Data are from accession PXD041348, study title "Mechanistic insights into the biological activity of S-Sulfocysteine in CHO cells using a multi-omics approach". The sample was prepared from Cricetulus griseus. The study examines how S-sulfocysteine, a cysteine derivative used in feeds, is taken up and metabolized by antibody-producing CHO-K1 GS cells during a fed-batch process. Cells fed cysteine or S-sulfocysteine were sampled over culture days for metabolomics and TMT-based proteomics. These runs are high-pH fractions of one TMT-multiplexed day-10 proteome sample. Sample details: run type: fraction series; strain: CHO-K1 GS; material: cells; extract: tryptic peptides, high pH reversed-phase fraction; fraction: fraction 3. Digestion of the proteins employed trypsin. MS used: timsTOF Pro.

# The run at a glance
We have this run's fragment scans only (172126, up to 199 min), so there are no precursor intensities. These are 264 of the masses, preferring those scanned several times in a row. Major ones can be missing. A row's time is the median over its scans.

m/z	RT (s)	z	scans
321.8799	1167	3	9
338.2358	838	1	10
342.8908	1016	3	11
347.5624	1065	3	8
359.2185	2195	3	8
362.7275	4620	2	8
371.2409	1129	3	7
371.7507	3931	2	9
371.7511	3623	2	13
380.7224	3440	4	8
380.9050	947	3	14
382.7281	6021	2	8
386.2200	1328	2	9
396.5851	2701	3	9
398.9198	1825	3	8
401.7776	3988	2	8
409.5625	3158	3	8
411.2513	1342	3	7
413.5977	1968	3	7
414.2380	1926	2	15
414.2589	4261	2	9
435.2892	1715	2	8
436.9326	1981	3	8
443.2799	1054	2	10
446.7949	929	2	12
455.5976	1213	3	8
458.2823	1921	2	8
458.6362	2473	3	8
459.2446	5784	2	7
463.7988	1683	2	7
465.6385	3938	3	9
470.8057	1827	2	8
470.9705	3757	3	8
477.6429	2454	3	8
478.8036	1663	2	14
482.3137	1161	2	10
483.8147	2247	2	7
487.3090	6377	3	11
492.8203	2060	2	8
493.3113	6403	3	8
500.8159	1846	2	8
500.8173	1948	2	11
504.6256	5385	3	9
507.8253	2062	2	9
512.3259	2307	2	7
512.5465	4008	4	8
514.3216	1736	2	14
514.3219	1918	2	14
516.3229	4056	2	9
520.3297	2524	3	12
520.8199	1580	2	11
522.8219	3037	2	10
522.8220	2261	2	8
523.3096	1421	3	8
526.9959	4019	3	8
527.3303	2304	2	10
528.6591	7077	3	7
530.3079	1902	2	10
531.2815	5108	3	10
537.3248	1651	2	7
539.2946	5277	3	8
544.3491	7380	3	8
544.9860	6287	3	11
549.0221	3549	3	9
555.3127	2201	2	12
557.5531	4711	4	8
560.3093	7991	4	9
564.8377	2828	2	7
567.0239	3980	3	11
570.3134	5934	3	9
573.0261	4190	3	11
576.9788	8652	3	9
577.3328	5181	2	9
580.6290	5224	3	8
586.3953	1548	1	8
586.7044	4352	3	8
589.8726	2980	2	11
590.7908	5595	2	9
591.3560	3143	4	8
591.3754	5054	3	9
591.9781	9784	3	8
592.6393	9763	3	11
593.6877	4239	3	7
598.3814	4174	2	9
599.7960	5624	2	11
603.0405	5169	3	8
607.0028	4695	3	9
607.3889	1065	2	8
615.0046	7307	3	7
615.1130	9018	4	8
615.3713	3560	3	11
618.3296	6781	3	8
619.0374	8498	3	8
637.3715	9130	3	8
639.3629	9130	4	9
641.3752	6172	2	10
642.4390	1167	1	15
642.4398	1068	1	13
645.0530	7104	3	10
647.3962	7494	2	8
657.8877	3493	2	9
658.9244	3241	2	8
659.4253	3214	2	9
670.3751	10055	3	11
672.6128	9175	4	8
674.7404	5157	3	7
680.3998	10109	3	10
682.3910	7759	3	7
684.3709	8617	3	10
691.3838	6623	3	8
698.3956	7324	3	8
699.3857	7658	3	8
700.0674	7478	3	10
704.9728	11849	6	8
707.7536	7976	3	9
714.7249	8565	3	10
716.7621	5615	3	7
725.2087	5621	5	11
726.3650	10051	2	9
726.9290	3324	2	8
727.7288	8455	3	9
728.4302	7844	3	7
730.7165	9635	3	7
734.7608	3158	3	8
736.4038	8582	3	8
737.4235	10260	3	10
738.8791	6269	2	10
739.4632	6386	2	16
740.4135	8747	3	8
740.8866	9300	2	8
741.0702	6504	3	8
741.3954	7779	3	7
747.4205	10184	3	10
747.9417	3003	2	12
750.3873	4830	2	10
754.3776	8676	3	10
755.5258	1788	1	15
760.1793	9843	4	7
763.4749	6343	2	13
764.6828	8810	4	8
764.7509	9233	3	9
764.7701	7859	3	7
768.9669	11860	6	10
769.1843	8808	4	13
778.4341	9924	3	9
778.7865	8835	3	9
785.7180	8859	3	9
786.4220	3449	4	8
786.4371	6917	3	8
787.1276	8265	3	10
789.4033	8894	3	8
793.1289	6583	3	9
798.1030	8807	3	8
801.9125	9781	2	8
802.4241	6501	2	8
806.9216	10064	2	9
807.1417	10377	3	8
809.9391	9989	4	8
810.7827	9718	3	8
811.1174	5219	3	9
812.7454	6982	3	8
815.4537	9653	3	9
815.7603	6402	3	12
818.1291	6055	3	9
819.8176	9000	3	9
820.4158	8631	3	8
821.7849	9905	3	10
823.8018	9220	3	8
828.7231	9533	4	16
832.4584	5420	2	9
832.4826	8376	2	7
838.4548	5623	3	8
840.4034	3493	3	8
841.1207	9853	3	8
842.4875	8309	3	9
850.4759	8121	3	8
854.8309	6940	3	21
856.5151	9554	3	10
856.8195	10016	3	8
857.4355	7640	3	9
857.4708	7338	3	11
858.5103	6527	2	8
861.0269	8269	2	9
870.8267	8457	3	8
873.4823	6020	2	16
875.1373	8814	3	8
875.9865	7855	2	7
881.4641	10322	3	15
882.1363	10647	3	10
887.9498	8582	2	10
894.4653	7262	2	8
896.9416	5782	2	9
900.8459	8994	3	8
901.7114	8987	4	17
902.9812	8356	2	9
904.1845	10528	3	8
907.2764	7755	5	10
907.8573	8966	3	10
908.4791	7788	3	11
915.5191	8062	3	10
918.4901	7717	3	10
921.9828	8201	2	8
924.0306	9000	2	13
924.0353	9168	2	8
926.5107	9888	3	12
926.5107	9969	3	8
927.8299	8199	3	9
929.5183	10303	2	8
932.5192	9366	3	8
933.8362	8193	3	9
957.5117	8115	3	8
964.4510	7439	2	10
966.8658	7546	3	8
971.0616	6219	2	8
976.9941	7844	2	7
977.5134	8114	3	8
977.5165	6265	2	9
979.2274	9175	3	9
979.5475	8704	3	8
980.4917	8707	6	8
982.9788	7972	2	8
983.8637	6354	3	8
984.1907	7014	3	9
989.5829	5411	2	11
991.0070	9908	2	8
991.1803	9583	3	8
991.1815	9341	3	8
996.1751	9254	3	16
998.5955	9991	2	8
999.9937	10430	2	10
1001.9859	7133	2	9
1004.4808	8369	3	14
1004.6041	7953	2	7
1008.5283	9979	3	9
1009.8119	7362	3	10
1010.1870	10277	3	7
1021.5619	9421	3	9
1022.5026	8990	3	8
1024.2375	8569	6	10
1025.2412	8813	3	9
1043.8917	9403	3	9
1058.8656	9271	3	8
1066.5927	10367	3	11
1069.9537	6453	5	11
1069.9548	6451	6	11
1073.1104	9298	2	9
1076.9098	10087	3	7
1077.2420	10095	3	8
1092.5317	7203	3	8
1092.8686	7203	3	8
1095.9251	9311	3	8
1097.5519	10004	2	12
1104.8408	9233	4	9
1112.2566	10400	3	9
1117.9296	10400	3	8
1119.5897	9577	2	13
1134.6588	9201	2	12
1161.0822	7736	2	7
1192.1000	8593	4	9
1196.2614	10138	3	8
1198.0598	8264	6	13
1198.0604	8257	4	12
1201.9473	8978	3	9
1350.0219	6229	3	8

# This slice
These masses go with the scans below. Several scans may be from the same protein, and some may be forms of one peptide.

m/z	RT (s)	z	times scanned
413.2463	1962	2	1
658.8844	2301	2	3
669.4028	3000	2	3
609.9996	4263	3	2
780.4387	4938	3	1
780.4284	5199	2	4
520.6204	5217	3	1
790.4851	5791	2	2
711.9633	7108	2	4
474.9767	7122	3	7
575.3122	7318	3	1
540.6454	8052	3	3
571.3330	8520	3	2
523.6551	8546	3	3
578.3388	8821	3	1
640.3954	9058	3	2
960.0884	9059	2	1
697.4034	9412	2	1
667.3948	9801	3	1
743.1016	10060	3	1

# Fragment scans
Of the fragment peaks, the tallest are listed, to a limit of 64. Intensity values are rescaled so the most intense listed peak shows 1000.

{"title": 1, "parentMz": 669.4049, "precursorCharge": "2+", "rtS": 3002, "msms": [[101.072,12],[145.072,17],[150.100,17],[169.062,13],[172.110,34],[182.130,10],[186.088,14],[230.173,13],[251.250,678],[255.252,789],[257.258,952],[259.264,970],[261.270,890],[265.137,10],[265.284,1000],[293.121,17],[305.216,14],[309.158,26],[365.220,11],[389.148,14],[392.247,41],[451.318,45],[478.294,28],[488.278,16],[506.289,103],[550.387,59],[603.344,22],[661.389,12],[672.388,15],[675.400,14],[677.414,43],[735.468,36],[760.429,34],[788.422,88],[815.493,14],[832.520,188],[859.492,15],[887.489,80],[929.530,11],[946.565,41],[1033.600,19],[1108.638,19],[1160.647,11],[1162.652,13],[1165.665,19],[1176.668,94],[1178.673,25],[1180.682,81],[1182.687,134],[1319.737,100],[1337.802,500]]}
Ions assigned: y1 (451.32), y2 (550.39), y4 (735.47), y5 (832.52), y6 (946.57), b1 (392.25), b2 (506.29), b3 (603.34), b5 (788.42), b6 (887.49), y5-NH3 (815.49), y6-NH3 (929.53), b2-H2O (488.28), a2 (478.29), a5 (760.43), a6 (859.49), precursor (1337.80), immonium Q (101.07), tag ion (305.22)
Interpretation: [TMTpro]-SNPGQVK[TMTpro], 90%
Protein: Aldo-keto reductase family 1 member A1 (AKR1A1, O70473)

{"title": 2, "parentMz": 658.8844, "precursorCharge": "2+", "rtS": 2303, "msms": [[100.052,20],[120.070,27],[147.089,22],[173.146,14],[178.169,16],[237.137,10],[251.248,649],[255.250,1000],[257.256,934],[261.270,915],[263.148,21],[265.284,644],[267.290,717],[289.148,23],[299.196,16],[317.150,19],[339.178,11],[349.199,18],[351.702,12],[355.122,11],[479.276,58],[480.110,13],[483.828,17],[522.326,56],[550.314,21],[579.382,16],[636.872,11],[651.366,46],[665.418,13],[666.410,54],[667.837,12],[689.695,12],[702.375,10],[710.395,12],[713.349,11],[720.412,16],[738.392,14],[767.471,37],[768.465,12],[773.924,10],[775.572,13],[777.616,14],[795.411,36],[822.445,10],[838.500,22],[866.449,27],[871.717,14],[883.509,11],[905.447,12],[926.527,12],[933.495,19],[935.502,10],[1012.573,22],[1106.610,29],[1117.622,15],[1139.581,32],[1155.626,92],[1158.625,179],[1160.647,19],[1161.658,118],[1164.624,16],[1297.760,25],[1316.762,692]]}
Ions assigned: y3 (579.38), y4 (666.41), y5 (767.47), y6 (838.50), b2 (479.28), b3 (550.31), b4 (651.37), b5 (738.39), b6 (795.41), b7 (866.45), a3 (522.33), a5 (710.40), precursor (1316.76)
Interpretation: [TMTpro]-SSATSGAK[TMTpro], 90%
Protein: Intraflagellar transport 43 (Ift43, A0A8C2LG63)

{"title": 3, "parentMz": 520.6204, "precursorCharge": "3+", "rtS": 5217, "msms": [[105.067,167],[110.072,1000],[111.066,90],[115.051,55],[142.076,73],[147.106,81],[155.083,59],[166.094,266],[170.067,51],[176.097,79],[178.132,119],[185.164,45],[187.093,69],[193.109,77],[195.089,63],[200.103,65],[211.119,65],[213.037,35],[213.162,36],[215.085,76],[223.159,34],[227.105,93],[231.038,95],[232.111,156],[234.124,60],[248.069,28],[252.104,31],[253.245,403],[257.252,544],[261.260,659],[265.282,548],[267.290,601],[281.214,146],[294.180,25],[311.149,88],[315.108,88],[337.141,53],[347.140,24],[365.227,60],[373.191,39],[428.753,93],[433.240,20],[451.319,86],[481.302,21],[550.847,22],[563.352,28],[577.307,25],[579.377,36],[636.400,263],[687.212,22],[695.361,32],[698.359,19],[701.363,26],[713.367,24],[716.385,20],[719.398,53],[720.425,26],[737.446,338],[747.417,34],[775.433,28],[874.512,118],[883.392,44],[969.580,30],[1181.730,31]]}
Ions assigned: y1 (451.32), y2 (579.38), y3 (636.40), y4 (737.45), y5 (874.51), y4-NH3 (720.43), y5-H2O 2+ (428.75), y6-H2O (969.58), y8-H2O (1181.73), internal SC[Carbamidomethyl]V (347.14), internal C[Carbamidomethyl]VL (373.19), immonium H (110.07)
Interpretation: [Acetyl]-ASC[Carbamidomethyl]VLLHTGQK[TMTpro], 99%
Protein: Aldo-keto reductase family 1 member A1 (AKR1A1, O70473)

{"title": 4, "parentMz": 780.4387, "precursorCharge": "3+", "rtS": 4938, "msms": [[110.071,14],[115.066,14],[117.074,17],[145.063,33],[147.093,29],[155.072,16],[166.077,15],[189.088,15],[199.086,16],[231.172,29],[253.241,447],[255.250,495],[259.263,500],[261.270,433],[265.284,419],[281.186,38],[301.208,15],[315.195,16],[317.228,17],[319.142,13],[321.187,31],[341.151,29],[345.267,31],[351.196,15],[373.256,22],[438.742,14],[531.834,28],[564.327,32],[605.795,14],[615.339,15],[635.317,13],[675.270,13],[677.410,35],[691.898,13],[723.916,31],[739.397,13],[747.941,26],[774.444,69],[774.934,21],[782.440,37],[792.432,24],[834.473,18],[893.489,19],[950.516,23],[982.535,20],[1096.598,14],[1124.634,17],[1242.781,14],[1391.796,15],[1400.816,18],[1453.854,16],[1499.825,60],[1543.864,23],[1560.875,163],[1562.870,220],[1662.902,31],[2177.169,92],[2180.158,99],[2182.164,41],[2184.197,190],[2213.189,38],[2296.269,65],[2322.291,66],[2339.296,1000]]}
Ions assigned: y7 2+ (531.83), y11 2+ (723.92), y12 2+ (774.44), y13 (1662.90), y16 2+ (982.54), b3 (564.33), b4 (677.41), b5 (792.43), b6 (893.49), b7 (950.52), precursor (2339.30)
Interpretation: [TMTpro]-ATSIDTGPTESPASLK[TMTpro]R, 90%
Protein: Intersectin-1 (Itsn1, A0A8C2LR69)

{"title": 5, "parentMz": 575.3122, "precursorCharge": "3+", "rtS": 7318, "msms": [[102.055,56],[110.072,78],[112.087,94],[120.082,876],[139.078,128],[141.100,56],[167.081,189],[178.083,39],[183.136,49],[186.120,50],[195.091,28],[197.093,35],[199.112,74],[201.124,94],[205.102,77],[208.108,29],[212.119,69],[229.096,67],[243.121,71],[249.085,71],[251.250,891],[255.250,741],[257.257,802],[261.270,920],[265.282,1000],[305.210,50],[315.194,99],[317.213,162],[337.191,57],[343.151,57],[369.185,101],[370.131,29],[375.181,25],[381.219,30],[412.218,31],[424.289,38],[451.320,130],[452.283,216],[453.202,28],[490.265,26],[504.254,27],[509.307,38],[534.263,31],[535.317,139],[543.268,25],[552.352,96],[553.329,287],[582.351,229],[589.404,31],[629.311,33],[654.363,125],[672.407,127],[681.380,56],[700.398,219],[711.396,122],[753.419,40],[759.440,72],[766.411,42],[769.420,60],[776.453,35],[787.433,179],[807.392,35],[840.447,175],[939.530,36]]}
Ions assigned: y1 (451.32), y2 (582.35), y3 (711.40), y4 (840.45), b1 (452.28), b2 (553.33), b3 (700.40), b4 (787.43), y4-NH3 2+ (412.22), y6-NH3 2+ (504.25), b2-H2O (535.32), b4-H2O (769.42), a1 (424.29), a3 (672.41), a4 (759.44), immonium E (102.06), immonium F (120.08)
Interpretation: [TMTpro]-FTFSPEEMK[TMTpro], 99%
Protein: Aldo-keto reductase family 1 member A1 (AKR1A1, O70473)

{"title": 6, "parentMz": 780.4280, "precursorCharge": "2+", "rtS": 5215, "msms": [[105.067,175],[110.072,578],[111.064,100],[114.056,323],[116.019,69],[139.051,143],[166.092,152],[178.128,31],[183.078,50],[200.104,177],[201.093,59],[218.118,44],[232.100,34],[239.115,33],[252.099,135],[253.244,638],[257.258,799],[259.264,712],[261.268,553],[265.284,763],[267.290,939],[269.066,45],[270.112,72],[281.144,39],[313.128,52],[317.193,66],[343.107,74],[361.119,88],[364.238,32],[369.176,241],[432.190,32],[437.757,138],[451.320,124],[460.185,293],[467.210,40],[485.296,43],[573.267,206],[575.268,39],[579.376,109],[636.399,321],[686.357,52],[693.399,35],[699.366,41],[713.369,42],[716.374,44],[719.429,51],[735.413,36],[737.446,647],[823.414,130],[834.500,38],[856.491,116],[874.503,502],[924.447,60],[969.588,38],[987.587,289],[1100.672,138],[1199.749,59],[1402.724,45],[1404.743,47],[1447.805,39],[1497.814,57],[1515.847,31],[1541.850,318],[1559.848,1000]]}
The same neutral mass as scan 3, in a different charge state and at about the same time. The peaks in common include scan 3's y1, y2, y3, y4 and y5.
Ions assigned: y1 (451.32), y2 (579.38), y3 (636.40), y4 (737.45), y5 (874.50), y5 2+ (437.76), y6 (987.59), y7 (1100.67), y8 (1199.75), b1 (114.06), b3 (361.12), b4 (460.19), b5 (573.27), b6 (686.36), b7 (823.41), b8 (924.45), y4-H2O (719.43), y5-H2O (856.49), y6-H2O (969.59), y6-H2O 2+ (485.30), b2-H2O (183.08), b3-H2O (343.11), a4 (432.19), precursor (1559.85), immonium H (110.07)
Interpretation: [Acetyl]-ASC[Carbamidomethyl]VLLHTGQK[TMTpro], 99%
Protein: Aldo-keto reductase family 1 member A1 (AKR1A1, O70473)

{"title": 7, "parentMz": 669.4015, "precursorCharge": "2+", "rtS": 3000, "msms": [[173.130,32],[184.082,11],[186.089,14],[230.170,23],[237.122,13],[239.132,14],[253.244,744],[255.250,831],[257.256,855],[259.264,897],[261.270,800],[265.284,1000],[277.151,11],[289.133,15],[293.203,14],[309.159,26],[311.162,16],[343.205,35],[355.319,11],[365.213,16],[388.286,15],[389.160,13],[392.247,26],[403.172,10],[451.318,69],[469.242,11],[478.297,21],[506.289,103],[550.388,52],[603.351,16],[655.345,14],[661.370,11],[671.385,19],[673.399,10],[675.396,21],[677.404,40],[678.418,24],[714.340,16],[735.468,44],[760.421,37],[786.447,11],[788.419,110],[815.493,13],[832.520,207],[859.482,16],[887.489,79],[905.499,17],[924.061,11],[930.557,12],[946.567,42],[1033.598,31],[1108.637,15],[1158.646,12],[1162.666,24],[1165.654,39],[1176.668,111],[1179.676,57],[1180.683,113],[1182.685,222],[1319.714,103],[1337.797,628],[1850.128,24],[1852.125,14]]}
Same precursor as scan 1 and at about the same time. Shared peaks include that scan's b2, b5, b6, y1, y2, y4, y5 and y6.
Ions assigned: y1 (451.32), y2 (550.39), y4 (735.47), y5 (832.52), y6 (946.57), b1 (392.25), b2 (506.29), b5 (788.42), b6 (887.49), y5-NH3 (815.49), a2 (478.30), precursor (1337.80)
Interpretation: [TMTpro]-SNPGQVK[TMTpro], 90%
Protein: Aldo-keto reductase family 1 member A1 (AKR1A1, O70473)

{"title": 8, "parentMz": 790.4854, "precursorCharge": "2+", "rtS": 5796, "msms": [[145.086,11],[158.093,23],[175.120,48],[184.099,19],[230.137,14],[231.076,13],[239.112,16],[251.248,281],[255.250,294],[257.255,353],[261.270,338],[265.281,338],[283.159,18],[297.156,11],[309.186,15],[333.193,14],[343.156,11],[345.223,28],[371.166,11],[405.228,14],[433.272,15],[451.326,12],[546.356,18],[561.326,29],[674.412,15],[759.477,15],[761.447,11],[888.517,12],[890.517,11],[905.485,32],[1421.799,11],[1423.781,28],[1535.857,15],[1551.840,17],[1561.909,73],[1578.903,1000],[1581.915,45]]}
Ions assigned: y1 (451.33), b1 (433.27), b2 (546.36), b5 (888.52)
Interpretation: [TMTpro]-QILNDQLK[TMTpro], 90%
Protein: Intersectin-1 (Itsn1, A0A8C2LR69)
Likely co-fragmented peptide: [TMTpro]-QQISLATQMVR [z=2] - y1 (175.12), y3 (405.23), b3 (674.41), b4 (761.45), y8 (905.49)

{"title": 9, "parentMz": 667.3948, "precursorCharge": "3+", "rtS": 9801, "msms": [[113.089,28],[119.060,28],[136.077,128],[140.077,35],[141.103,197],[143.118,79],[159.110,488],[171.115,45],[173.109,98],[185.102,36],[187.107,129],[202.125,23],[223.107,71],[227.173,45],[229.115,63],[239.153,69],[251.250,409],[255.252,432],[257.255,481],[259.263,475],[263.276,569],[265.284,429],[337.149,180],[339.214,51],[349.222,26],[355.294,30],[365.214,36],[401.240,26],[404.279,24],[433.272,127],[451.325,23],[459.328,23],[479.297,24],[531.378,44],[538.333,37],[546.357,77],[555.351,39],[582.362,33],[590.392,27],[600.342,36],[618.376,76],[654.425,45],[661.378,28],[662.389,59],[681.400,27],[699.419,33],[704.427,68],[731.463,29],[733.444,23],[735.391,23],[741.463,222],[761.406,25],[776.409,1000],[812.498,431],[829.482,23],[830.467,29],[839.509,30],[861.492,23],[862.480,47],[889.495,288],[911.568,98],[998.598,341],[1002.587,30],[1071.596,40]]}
Ions assigned: y6 (654.43), y7 (741.46), y8 (812.50), y9 (911.57), y10 (998.60), b1 (433.27), b2 (546.36), b3 (661.38), b4 (776.41), b5 (889.50), b6 (1002.59), y5-NH3 (538.33), b7-H2O (1071.60)
Interpretation: [TMTpro]-QIDDILSVASVRPAVL, 99%
Protein: Aldo-keto reductase family 1 member A1 (AKR1A1, O70473)

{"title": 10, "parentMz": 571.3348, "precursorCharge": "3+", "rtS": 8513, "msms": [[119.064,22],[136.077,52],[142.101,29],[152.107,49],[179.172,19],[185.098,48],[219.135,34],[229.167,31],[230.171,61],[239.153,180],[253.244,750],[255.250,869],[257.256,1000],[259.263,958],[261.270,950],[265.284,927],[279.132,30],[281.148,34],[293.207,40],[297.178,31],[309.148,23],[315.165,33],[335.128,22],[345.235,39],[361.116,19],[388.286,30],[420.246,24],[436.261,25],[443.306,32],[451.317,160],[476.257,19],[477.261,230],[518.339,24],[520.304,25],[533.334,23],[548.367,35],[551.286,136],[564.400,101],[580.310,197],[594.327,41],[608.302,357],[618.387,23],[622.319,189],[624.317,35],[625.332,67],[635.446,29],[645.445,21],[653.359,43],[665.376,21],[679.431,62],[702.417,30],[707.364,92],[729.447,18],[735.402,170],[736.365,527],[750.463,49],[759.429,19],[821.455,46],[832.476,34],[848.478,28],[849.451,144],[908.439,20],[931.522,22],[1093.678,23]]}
Ions assigned: y1 (451.32), y2 (564.40), y3 (679.43), y4 (750.46), b1 (420.25), b2 (477.26), b3 (608.30), b4 (736.37), b5 (849.45), a3 (580.31), a5 (821.46)
Interpretation: [TMTpro]-DGMQLLADLK[TMTpro], 99%
Protein: Pentatricopeptide repeat-containing protein 1 (Ptcd1, G3I386)

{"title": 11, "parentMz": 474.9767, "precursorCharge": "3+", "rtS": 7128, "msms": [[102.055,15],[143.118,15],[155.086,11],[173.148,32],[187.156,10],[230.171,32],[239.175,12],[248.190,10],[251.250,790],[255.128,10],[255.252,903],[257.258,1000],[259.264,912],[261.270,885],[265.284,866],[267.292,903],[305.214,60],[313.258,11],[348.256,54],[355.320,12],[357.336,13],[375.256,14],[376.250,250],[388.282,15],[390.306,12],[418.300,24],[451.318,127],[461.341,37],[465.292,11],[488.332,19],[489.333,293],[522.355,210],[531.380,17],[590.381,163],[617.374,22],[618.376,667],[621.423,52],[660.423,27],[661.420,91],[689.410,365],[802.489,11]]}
Ions assigned: y1 (451.32), y2 (522.36), y3 (621.42), b1 (376.25), b2 (489.33), b3 (618.38), b4 (689.41), b5 (802.49), a1 (348.26), a2 (461.34), a3 (590.38), a4 (661.42), immonium E (102.06), tag ion (305.21)
Interpretation: [TMTpro]-ALEALVAK[TMTpro], 99%
Protein: Aldo-keto reductase family 1 member A1 (AKR1A1, O70473)

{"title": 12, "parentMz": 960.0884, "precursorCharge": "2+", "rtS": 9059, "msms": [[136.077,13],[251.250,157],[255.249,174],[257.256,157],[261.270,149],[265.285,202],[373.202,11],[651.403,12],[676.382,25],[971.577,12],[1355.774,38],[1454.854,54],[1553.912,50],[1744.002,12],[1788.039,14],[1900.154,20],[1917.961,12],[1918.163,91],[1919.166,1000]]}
Ions assigned: y3 (651.40), b3 (676.38), b6 (971.58), precursor (1919.17)
Interpretation: [TMTpro]-LEEPVVLALAEK[TMTpro], 75%
Protein: Aldo-keto reductase family 1 member A1 (AKR1A1, O70473), if the peptide is right

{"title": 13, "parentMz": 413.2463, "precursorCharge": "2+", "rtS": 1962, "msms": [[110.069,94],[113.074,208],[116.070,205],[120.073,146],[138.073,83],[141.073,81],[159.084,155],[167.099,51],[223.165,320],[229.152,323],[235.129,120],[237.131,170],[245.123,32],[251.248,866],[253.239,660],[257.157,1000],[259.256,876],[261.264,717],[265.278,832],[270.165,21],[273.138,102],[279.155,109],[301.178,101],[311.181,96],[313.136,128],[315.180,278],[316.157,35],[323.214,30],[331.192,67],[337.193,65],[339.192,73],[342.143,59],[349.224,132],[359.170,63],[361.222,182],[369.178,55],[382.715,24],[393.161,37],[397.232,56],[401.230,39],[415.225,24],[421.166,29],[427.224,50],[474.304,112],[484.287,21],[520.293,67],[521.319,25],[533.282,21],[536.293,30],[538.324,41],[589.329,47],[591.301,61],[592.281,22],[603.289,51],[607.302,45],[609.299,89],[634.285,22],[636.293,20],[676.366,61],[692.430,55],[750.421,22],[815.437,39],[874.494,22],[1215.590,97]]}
Ions assigned: -
Interpretation: none found

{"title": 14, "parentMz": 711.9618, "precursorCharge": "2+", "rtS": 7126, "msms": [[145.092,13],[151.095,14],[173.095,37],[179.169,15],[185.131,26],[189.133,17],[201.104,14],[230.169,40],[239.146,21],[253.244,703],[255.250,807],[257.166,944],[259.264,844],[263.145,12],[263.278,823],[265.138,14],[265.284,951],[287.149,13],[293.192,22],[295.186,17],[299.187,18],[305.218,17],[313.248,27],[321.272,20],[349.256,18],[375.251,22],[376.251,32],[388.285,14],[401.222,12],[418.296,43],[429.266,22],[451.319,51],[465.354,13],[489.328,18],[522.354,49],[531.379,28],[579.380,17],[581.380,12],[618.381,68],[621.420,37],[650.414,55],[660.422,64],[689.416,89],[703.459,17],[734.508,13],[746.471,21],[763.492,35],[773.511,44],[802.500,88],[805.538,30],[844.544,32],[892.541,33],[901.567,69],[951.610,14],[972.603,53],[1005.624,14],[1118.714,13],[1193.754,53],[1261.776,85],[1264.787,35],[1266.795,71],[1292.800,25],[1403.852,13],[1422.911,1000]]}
The same neutral mass as scan 11, at another charge and at about the same time. Recurring here: scan 11's b1, b2, b3, b4, b5, y1, y2 and y3.
Ions assigned: y1 (451.32), y2 (522.35), y3 (621.42), y4 (734.51), y5 (805.54), b1 (376.25), b2 (489.33), b3 (618.38), b4 (689.42), b5 (802.50), b6 (901.57), b7 (972.60), precursor-NH3 2+ (703.46), precursor (1422.91)
Interpretation: [TMTpro]-ALEALVAK[TMTpro], 90%
Protein: Aldo-keto reductase family 1 member A1 (AKR1A1, O70473)
Likely co-fragmented peptide: [TMTpro]-LLELAQK[TMTpro] [z=2] - b2 (531.38), y2 (579.38), y3 (650.41), b3 (660.42), b4 (773.51), b5 (844.54), y5 (892.54), y6 (1005.62)

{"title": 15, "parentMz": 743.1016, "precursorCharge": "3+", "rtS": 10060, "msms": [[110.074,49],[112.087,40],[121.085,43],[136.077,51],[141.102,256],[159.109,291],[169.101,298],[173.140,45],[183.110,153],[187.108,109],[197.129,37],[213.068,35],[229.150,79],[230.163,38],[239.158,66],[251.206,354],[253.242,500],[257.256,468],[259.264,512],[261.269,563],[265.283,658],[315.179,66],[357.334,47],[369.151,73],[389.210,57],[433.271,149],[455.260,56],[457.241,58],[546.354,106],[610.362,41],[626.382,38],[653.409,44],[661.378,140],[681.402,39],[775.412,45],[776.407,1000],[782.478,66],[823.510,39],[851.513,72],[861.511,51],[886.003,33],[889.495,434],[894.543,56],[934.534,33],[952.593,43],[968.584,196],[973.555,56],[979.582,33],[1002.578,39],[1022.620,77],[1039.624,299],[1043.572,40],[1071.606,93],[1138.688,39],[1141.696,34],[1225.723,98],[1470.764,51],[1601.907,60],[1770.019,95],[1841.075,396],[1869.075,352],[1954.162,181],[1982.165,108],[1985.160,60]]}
Compared with scan 9, the neutral mass is about 227.12 Da heavier. The peaks in common include that scan's b1, b2, b3, b4, b5 and b6. Moved by the same mass: scan 9's y7 to 968.58 (y9 here), y8 to 1039.62 (y10 here), y9 to 1138.69 (y11 here), y10 to 1225.72 (y12 here).
Ions assigned: y6 (626.38), y7 (782.48), y9 (968.58), y10 (1039.62), y11 (1138.69), y12 (1225.72), b1 (433.27), b2 (546.35), b3 (661.38), b4 (776.41), b5 (889.50), b6 (1002.58), b12 (1601.91), b14 (1770.02), b15 (1869.08), b16 (1982.17), b7-H2O (1071.61), a15 (1841.08), a16 (1954.16), immonium R-NH3 (112.09)
Interpretation: [TMTpro]-QIDDILSVASVRPAVLQV, 99%
Protein: Aldo-keto reductase family 1 member A1 (AKR1A1, O70473)

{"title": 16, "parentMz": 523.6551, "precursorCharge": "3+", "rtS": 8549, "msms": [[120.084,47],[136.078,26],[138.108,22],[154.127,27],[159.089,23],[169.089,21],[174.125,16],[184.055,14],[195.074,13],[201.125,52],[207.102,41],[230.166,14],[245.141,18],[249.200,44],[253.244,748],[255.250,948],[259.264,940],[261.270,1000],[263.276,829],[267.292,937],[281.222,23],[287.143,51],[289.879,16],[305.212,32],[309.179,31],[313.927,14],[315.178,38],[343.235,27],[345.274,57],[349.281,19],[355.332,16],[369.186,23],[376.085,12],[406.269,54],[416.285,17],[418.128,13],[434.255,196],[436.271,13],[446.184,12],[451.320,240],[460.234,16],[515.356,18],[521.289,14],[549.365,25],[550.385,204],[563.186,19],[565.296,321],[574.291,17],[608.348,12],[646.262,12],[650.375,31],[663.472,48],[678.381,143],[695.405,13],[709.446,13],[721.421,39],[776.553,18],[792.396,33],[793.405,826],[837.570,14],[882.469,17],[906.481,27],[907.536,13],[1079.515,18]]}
Ions assigned: y1 (451.32), y2 (550.39), y3 (663.47), y4 (776.55), b1 (434.26), b2 (565.30), b3 (678.38), b4 (793.41), b5 (906.48), tag ion (305.21)
Interpretation: [TMTpro]-EMLDILVK[TMTpro], 99%
Protein: Rho GTPase-activating protein 10 (Arhgap10, A0A8C2M883)

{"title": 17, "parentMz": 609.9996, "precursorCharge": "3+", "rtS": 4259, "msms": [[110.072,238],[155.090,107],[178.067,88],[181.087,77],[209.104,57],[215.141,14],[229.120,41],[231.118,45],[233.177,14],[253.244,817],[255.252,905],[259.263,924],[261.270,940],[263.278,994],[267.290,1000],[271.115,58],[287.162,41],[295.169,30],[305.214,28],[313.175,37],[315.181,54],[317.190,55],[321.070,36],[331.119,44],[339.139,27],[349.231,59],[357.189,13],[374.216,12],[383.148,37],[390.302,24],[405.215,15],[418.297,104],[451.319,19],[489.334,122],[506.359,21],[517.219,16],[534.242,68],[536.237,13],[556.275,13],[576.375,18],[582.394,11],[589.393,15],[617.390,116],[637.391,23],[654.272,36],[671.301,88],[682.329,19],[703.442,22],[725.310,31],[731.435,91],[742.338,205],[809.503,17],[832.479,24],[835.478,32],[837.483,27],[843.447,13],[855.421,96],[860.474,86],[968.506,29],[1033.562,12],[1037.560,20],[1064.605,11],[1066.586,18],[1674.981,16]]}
Ions assigned: y3 (374.22), y4 (534.24), y5 (671.30), y6 (742.34), y7 (855.42), y8 (968.51), b1 (418.30), b2 (489.33), b3 (617.39), b4 (731.44), b5 (860.47), y3-NH3 (357.19), y4-NH3 (517.22), y5-NH3 (654.27), y6-NH3 (725.31), b5-NH3 (843.45), a1 (390.30), a3 (589.39), a4 (703.44), a5 (832.48), immonium H (110.07), tag ion (305.21)
Interpretation: [TMTpro]-LAQNELIAHC[Carbamidomethyl]QAR, 99%
Protein: Aldo-keto reductase family 1 member A1 (AKR1A1, O70473)

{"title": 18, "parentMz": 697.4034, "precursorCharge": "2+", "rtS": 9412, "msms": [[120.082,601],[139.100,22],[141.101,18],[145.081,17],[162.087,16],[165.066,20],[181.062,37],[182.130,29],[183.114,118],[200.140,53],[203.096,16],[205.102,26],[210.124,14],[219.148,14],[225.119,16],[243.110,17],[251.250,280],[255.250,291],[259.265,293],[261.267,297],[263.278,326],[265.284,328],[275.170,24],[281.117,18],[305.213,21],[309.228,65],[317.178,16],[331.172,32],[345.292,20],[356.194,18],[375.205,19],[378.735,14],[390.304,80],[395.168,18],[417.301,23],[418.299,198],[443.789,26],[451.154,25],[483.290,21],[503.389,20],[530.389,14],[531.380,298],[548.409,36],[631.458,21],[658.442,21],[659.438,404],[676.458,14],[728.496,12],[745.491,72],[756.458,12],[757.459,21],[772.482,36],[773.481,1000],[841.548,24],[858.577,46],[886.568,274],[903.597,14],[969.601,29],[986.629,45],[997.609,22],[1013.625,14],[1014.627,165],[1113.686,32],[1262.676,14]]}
Ions assigned: y2 (281.12), b1 (418.30), b2 (531.38), b3 (659.44), b4 (773.48), b5 (886.57), b6 (1014.63), b7 (1113.69), b4-NH3 (756.46), b6-NH3 (997.61), a1 (390.30), a2 (503.39), a4 (745.49), a5 (858.58), a6 (986.63), internal QN (243.11), internal LQN (356.19), internal QVF (375.21), immonium F (120.08), tag ion (305.21)
Interpretation: [TMTpro]-ILQNIQVFD, 99%
Protein: Aldo-keto reductase family 1 member A1 (AKR1A1, O70473)

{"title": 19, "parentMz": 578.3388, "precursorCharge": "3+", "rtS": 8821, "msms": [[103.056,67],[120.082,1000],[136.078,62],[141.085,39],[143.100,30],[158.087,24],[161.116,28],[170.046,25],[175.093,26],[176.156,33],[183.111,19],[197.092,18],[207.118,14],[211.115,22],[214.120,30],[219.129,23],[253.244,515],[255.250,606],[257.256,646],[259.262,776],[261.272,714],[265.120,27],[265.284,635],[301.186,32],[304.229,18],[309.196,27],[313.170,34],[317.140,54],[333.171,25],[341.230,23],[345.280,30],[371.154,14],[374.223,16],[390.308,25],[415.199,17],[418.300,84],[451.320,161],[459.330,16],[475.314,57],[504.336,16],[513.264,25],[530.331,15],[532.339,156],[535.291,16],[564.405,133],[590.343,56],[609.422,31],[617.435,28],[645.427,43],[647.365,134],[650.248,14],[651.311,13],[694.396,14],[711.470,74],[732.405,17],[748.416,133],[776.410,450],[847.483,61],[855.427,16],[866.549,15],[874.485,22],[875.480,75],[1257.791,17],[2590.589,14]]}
Ions assigned: y1 (451.32), y2 (564.41), y3 (711.47), b1 (418.30), b2 (475.31), b3 (590.34), b4 (647.37), b5 (776.41), b6 (875.48), a1 (390.31), a5 (748.42), a6 (847.48), immonium F (120.08)
Interpretation: [TMTpro]-LGDGEVFFLK[TMTpro], 99%
Protein: Rho GTPase-activating protein 10 (Arhgap10, A0A8C2M883)

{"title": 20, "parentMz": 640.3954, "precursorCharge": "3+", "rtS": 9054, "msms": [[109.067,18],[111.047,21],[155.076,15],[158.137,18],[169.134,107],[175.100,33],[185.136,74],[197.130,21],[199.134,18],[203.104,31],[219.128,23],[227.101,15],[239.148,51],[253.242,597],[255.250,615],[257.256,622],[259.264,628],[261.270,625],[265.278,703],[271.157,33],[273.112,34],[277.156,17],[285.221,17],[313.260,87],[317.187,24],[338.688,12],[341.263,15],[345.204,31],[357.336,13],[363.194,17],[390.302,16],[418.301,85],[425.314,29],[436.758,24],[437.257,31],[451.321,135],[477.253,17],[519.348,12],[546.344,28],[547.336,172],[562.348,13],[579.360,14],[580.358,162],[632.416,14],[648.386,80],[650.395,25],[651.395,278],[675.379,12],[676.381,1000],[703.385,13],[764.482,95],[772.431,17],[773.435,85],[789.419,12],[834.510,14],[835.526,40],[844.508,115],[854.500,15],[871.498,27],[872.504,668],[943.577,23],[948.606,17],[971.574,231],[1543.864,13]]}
Ions assigned: y1 (451.32), y2 (580.36), y3 (651.40), y4 (764.48), y5 (835.53), y6 (948.61), b1 (418.30), b2 (547.34), b3 (676.38), b4 (773.44), b5 (872.50), b6 (971.57), y2-H2O (562.35), b5-H2O (854.50), a1 (390.30), a2 (519.35), a3 (648.39), a5 (844.51), a6 (943.58)
Interpretation: [TMTpro]-LEEPVVLALAEK[TMTpro], 99%
Protein: Aldo-keto reductase family 1 member A1 (AKR1A1, O70473)

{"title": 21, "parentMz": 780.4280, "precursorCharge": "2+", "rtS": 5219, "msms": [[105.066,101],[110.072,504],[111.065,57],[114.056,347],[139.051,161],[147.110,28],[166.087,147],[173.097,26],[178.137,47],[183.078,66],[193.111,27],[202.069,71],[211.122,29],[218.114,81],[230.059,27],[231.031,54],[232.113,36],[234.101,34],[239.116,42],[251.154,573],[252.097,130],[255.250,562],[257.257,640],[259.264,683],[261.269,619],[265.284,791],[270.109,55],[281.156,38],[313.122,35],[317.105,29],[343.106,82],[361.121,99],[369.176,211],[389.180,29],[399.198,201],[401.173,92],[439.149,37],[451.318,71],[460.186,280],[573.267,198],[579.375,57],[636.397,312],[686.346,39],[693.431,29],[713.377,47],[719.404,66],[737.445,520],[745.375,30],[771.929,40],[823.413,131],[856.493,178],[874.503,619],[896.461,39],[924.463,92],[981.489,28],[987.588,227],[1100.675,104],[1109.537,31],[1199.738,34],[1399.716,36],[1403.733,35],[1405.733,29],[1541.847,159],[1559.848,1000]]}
Same precursor as scan 6 and at about the same time. The peaks in common include scan 6's y1, y2, y3, y4, y5, y6, y7 and y8.
Ions assigned: y1 (451.32), y2 (579.38), y3 (636.40), y4 (737.45), y5 (874.50), y6 (987.59), y7 (1100.68), y8 (1199.74), b1 (114.06), b3 (361.12), b4 (460.19), b5 (573.27), b6 (686.35), b7 (823.41), b8 (924.46), b9 (981.49), b10 (1109.54), y5-H2O (856.49), b2-H2O (183.08), b3-H2O (343.11), a8 (896.46), precursor (1559.85), immonium H (110.07)
Interpretation: [Acetyl]-ASC[Carbamidomethyl]VLLHTGQK[TMTpro], 99%
Protein: Aldo-keto reductase family 1 member A1 (AKR1A1, O70473)

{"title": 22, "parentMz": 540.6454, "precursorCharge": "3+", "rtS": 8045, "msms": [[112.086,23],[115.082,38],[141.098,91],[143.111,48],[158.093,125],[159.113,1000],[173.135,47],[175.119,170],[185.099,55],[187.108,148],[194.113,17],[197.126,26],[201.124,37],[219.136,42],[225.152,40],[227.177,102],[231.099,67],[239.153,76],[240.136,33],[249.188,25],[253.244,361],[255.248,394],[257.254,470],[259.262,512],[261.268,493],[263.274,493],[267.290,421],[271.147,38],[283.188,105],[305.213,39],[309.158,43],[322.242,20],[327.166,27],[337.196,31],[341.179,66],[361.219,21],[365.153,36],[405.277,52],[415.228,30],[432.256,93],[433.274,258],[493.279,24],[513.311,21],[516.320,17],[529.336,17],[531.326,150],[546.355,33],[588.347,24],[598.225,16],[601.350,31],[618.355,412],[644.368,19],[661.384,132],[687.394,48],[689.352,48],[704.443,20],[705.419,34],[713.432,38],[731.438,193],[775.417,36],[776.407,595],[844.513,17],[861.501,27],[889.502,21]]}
Compared with scan 9, this peptide measures about 380.25 Da lighter. Recurring here: scan 9's b1, b2, b3, b4 and b5. Moved by the same mass: scan 9's y7 to 361.22 (y3 here), y8 to 432.26 (y4 here), y9 to 531.33 (y5 here), y10 to 618.36 (y6 here).
Ions assigned: y1 (175.12), y3 (361.22), y4 (432.26), y5 (531.33), y6 (618.36), y7 (731.44), y8 (844.51), b1 (433.27), b2 (546.36), b3 (661.38), b4 (776.41), b5 (889.50), y1-NH3 (158.09), y4-NH3 (415.23), y5-H2O (513.31), y7-H2O (713.43), b2-NH3 (529.34), b3-NH3 (644.37), a1 (405.28), a5 (861.50), immonium R-NH3 (112.09), tag ion (305.21)
Interpretation: [TMTpro]-QIDDILSVASVR, 99%
Protein: Aldo-keto reductase family 1 member A1 (AKR1A1, O70473)

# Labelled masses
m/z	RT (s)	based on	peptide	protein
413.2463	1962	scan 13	no label	-
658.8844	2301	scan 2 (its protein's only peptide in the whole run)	[TMTpro]-SSATSGAK[TMTpro]	Ift43 (rests on one peptide)
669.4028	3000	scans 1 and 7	[TMTpro]-SNPGQVK[TMTpro]	AKR1A1
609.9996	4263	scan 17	[TMTpro]-LAQNELIAHC[Carbamidomethyl]QAR	AKR1A1
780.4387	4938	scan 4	[TMTpro]-ATSIDTGPTESPASLK[TMTpro]R	Itsn1
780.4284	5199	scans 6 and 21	[Acetyl]-ASC[Carbamidomethyl]VLLHTGQK[TMTpro]	AKR1A1
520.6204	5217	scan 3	[Acetyl]-ASC[Carbamidomethyl]VLLHTGQK[TMTpro]	AKR1A1
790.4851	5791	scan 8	[TMTpro]-QILNDQLK[TMTpro]	Itsn1
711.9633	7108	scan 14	[TMTpro]-ALEALVAK[TMTpro]	AKR1A1
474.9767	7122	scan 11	[TMTpro]-ALEALVAK[TMTpro]	AKR1A1
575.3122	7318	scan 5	[TMTpro]-FTFSPEEMK[TMTpro]	AKR1A1
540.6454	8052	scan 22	[TMTpro]-QIDDILSVASVR	AKR1A1
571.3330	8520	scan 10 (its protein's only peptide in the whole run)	[TMTpro]-DGMQLLADLK[TMTpro]	Ptcd1 (rests on one peptide)
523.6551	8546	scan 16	[TMTpro]-EMLDILVK[TMTpro]	Arhgap10
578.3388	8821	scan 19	[TMTpro]-LGDGEVFFLK[TMTpro]	Arhgap10
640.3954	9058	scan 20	[TMTpro]-LEEPVVLALAEK[TMTpro]	AKR1A1
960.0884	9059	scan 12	[TMTpro]-LEEPVVLALAEK[TMTpro] (uncertain)	AKR1A1, if the peptide is right
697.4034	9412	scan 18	[TMTpro]-ILQNIQVFD	AKR1A1
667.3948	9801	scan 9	[TMTpro]-QIDDILSVASVRPAVL	AKR1A1
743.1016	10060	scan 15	[TMTpro]-QIDDILSVASVRPAVLQV	AKR1A1

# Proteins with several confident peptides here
- Scans 1, 3, 5, 6, 7, 9, 11, 14, 15, 17, 18, 20, 21 and 22: 10 peptides of Aldo-keto reductase family 1 member A1 (AKR1A1, O70473). These scans cover residues 2-12, 23-29, 145-152, 167-184, 190-202, 228-239 and 269-286 of its 324 residues. Scan 12 may belong here too.
- Scans 4 and 8: 2 peptides of Intersectin-1 (Itsn1, A0A8C2LR69). These scans cover residues 545-552 and 974-990 of its 1719 residues.
- Scans 16 and 19: 2 peptides of Rho GTPase-activating protein 10 (Arhgap10, A0A8C2M883). These scans cover residues 313-322 and 508-515 of its 786 residues.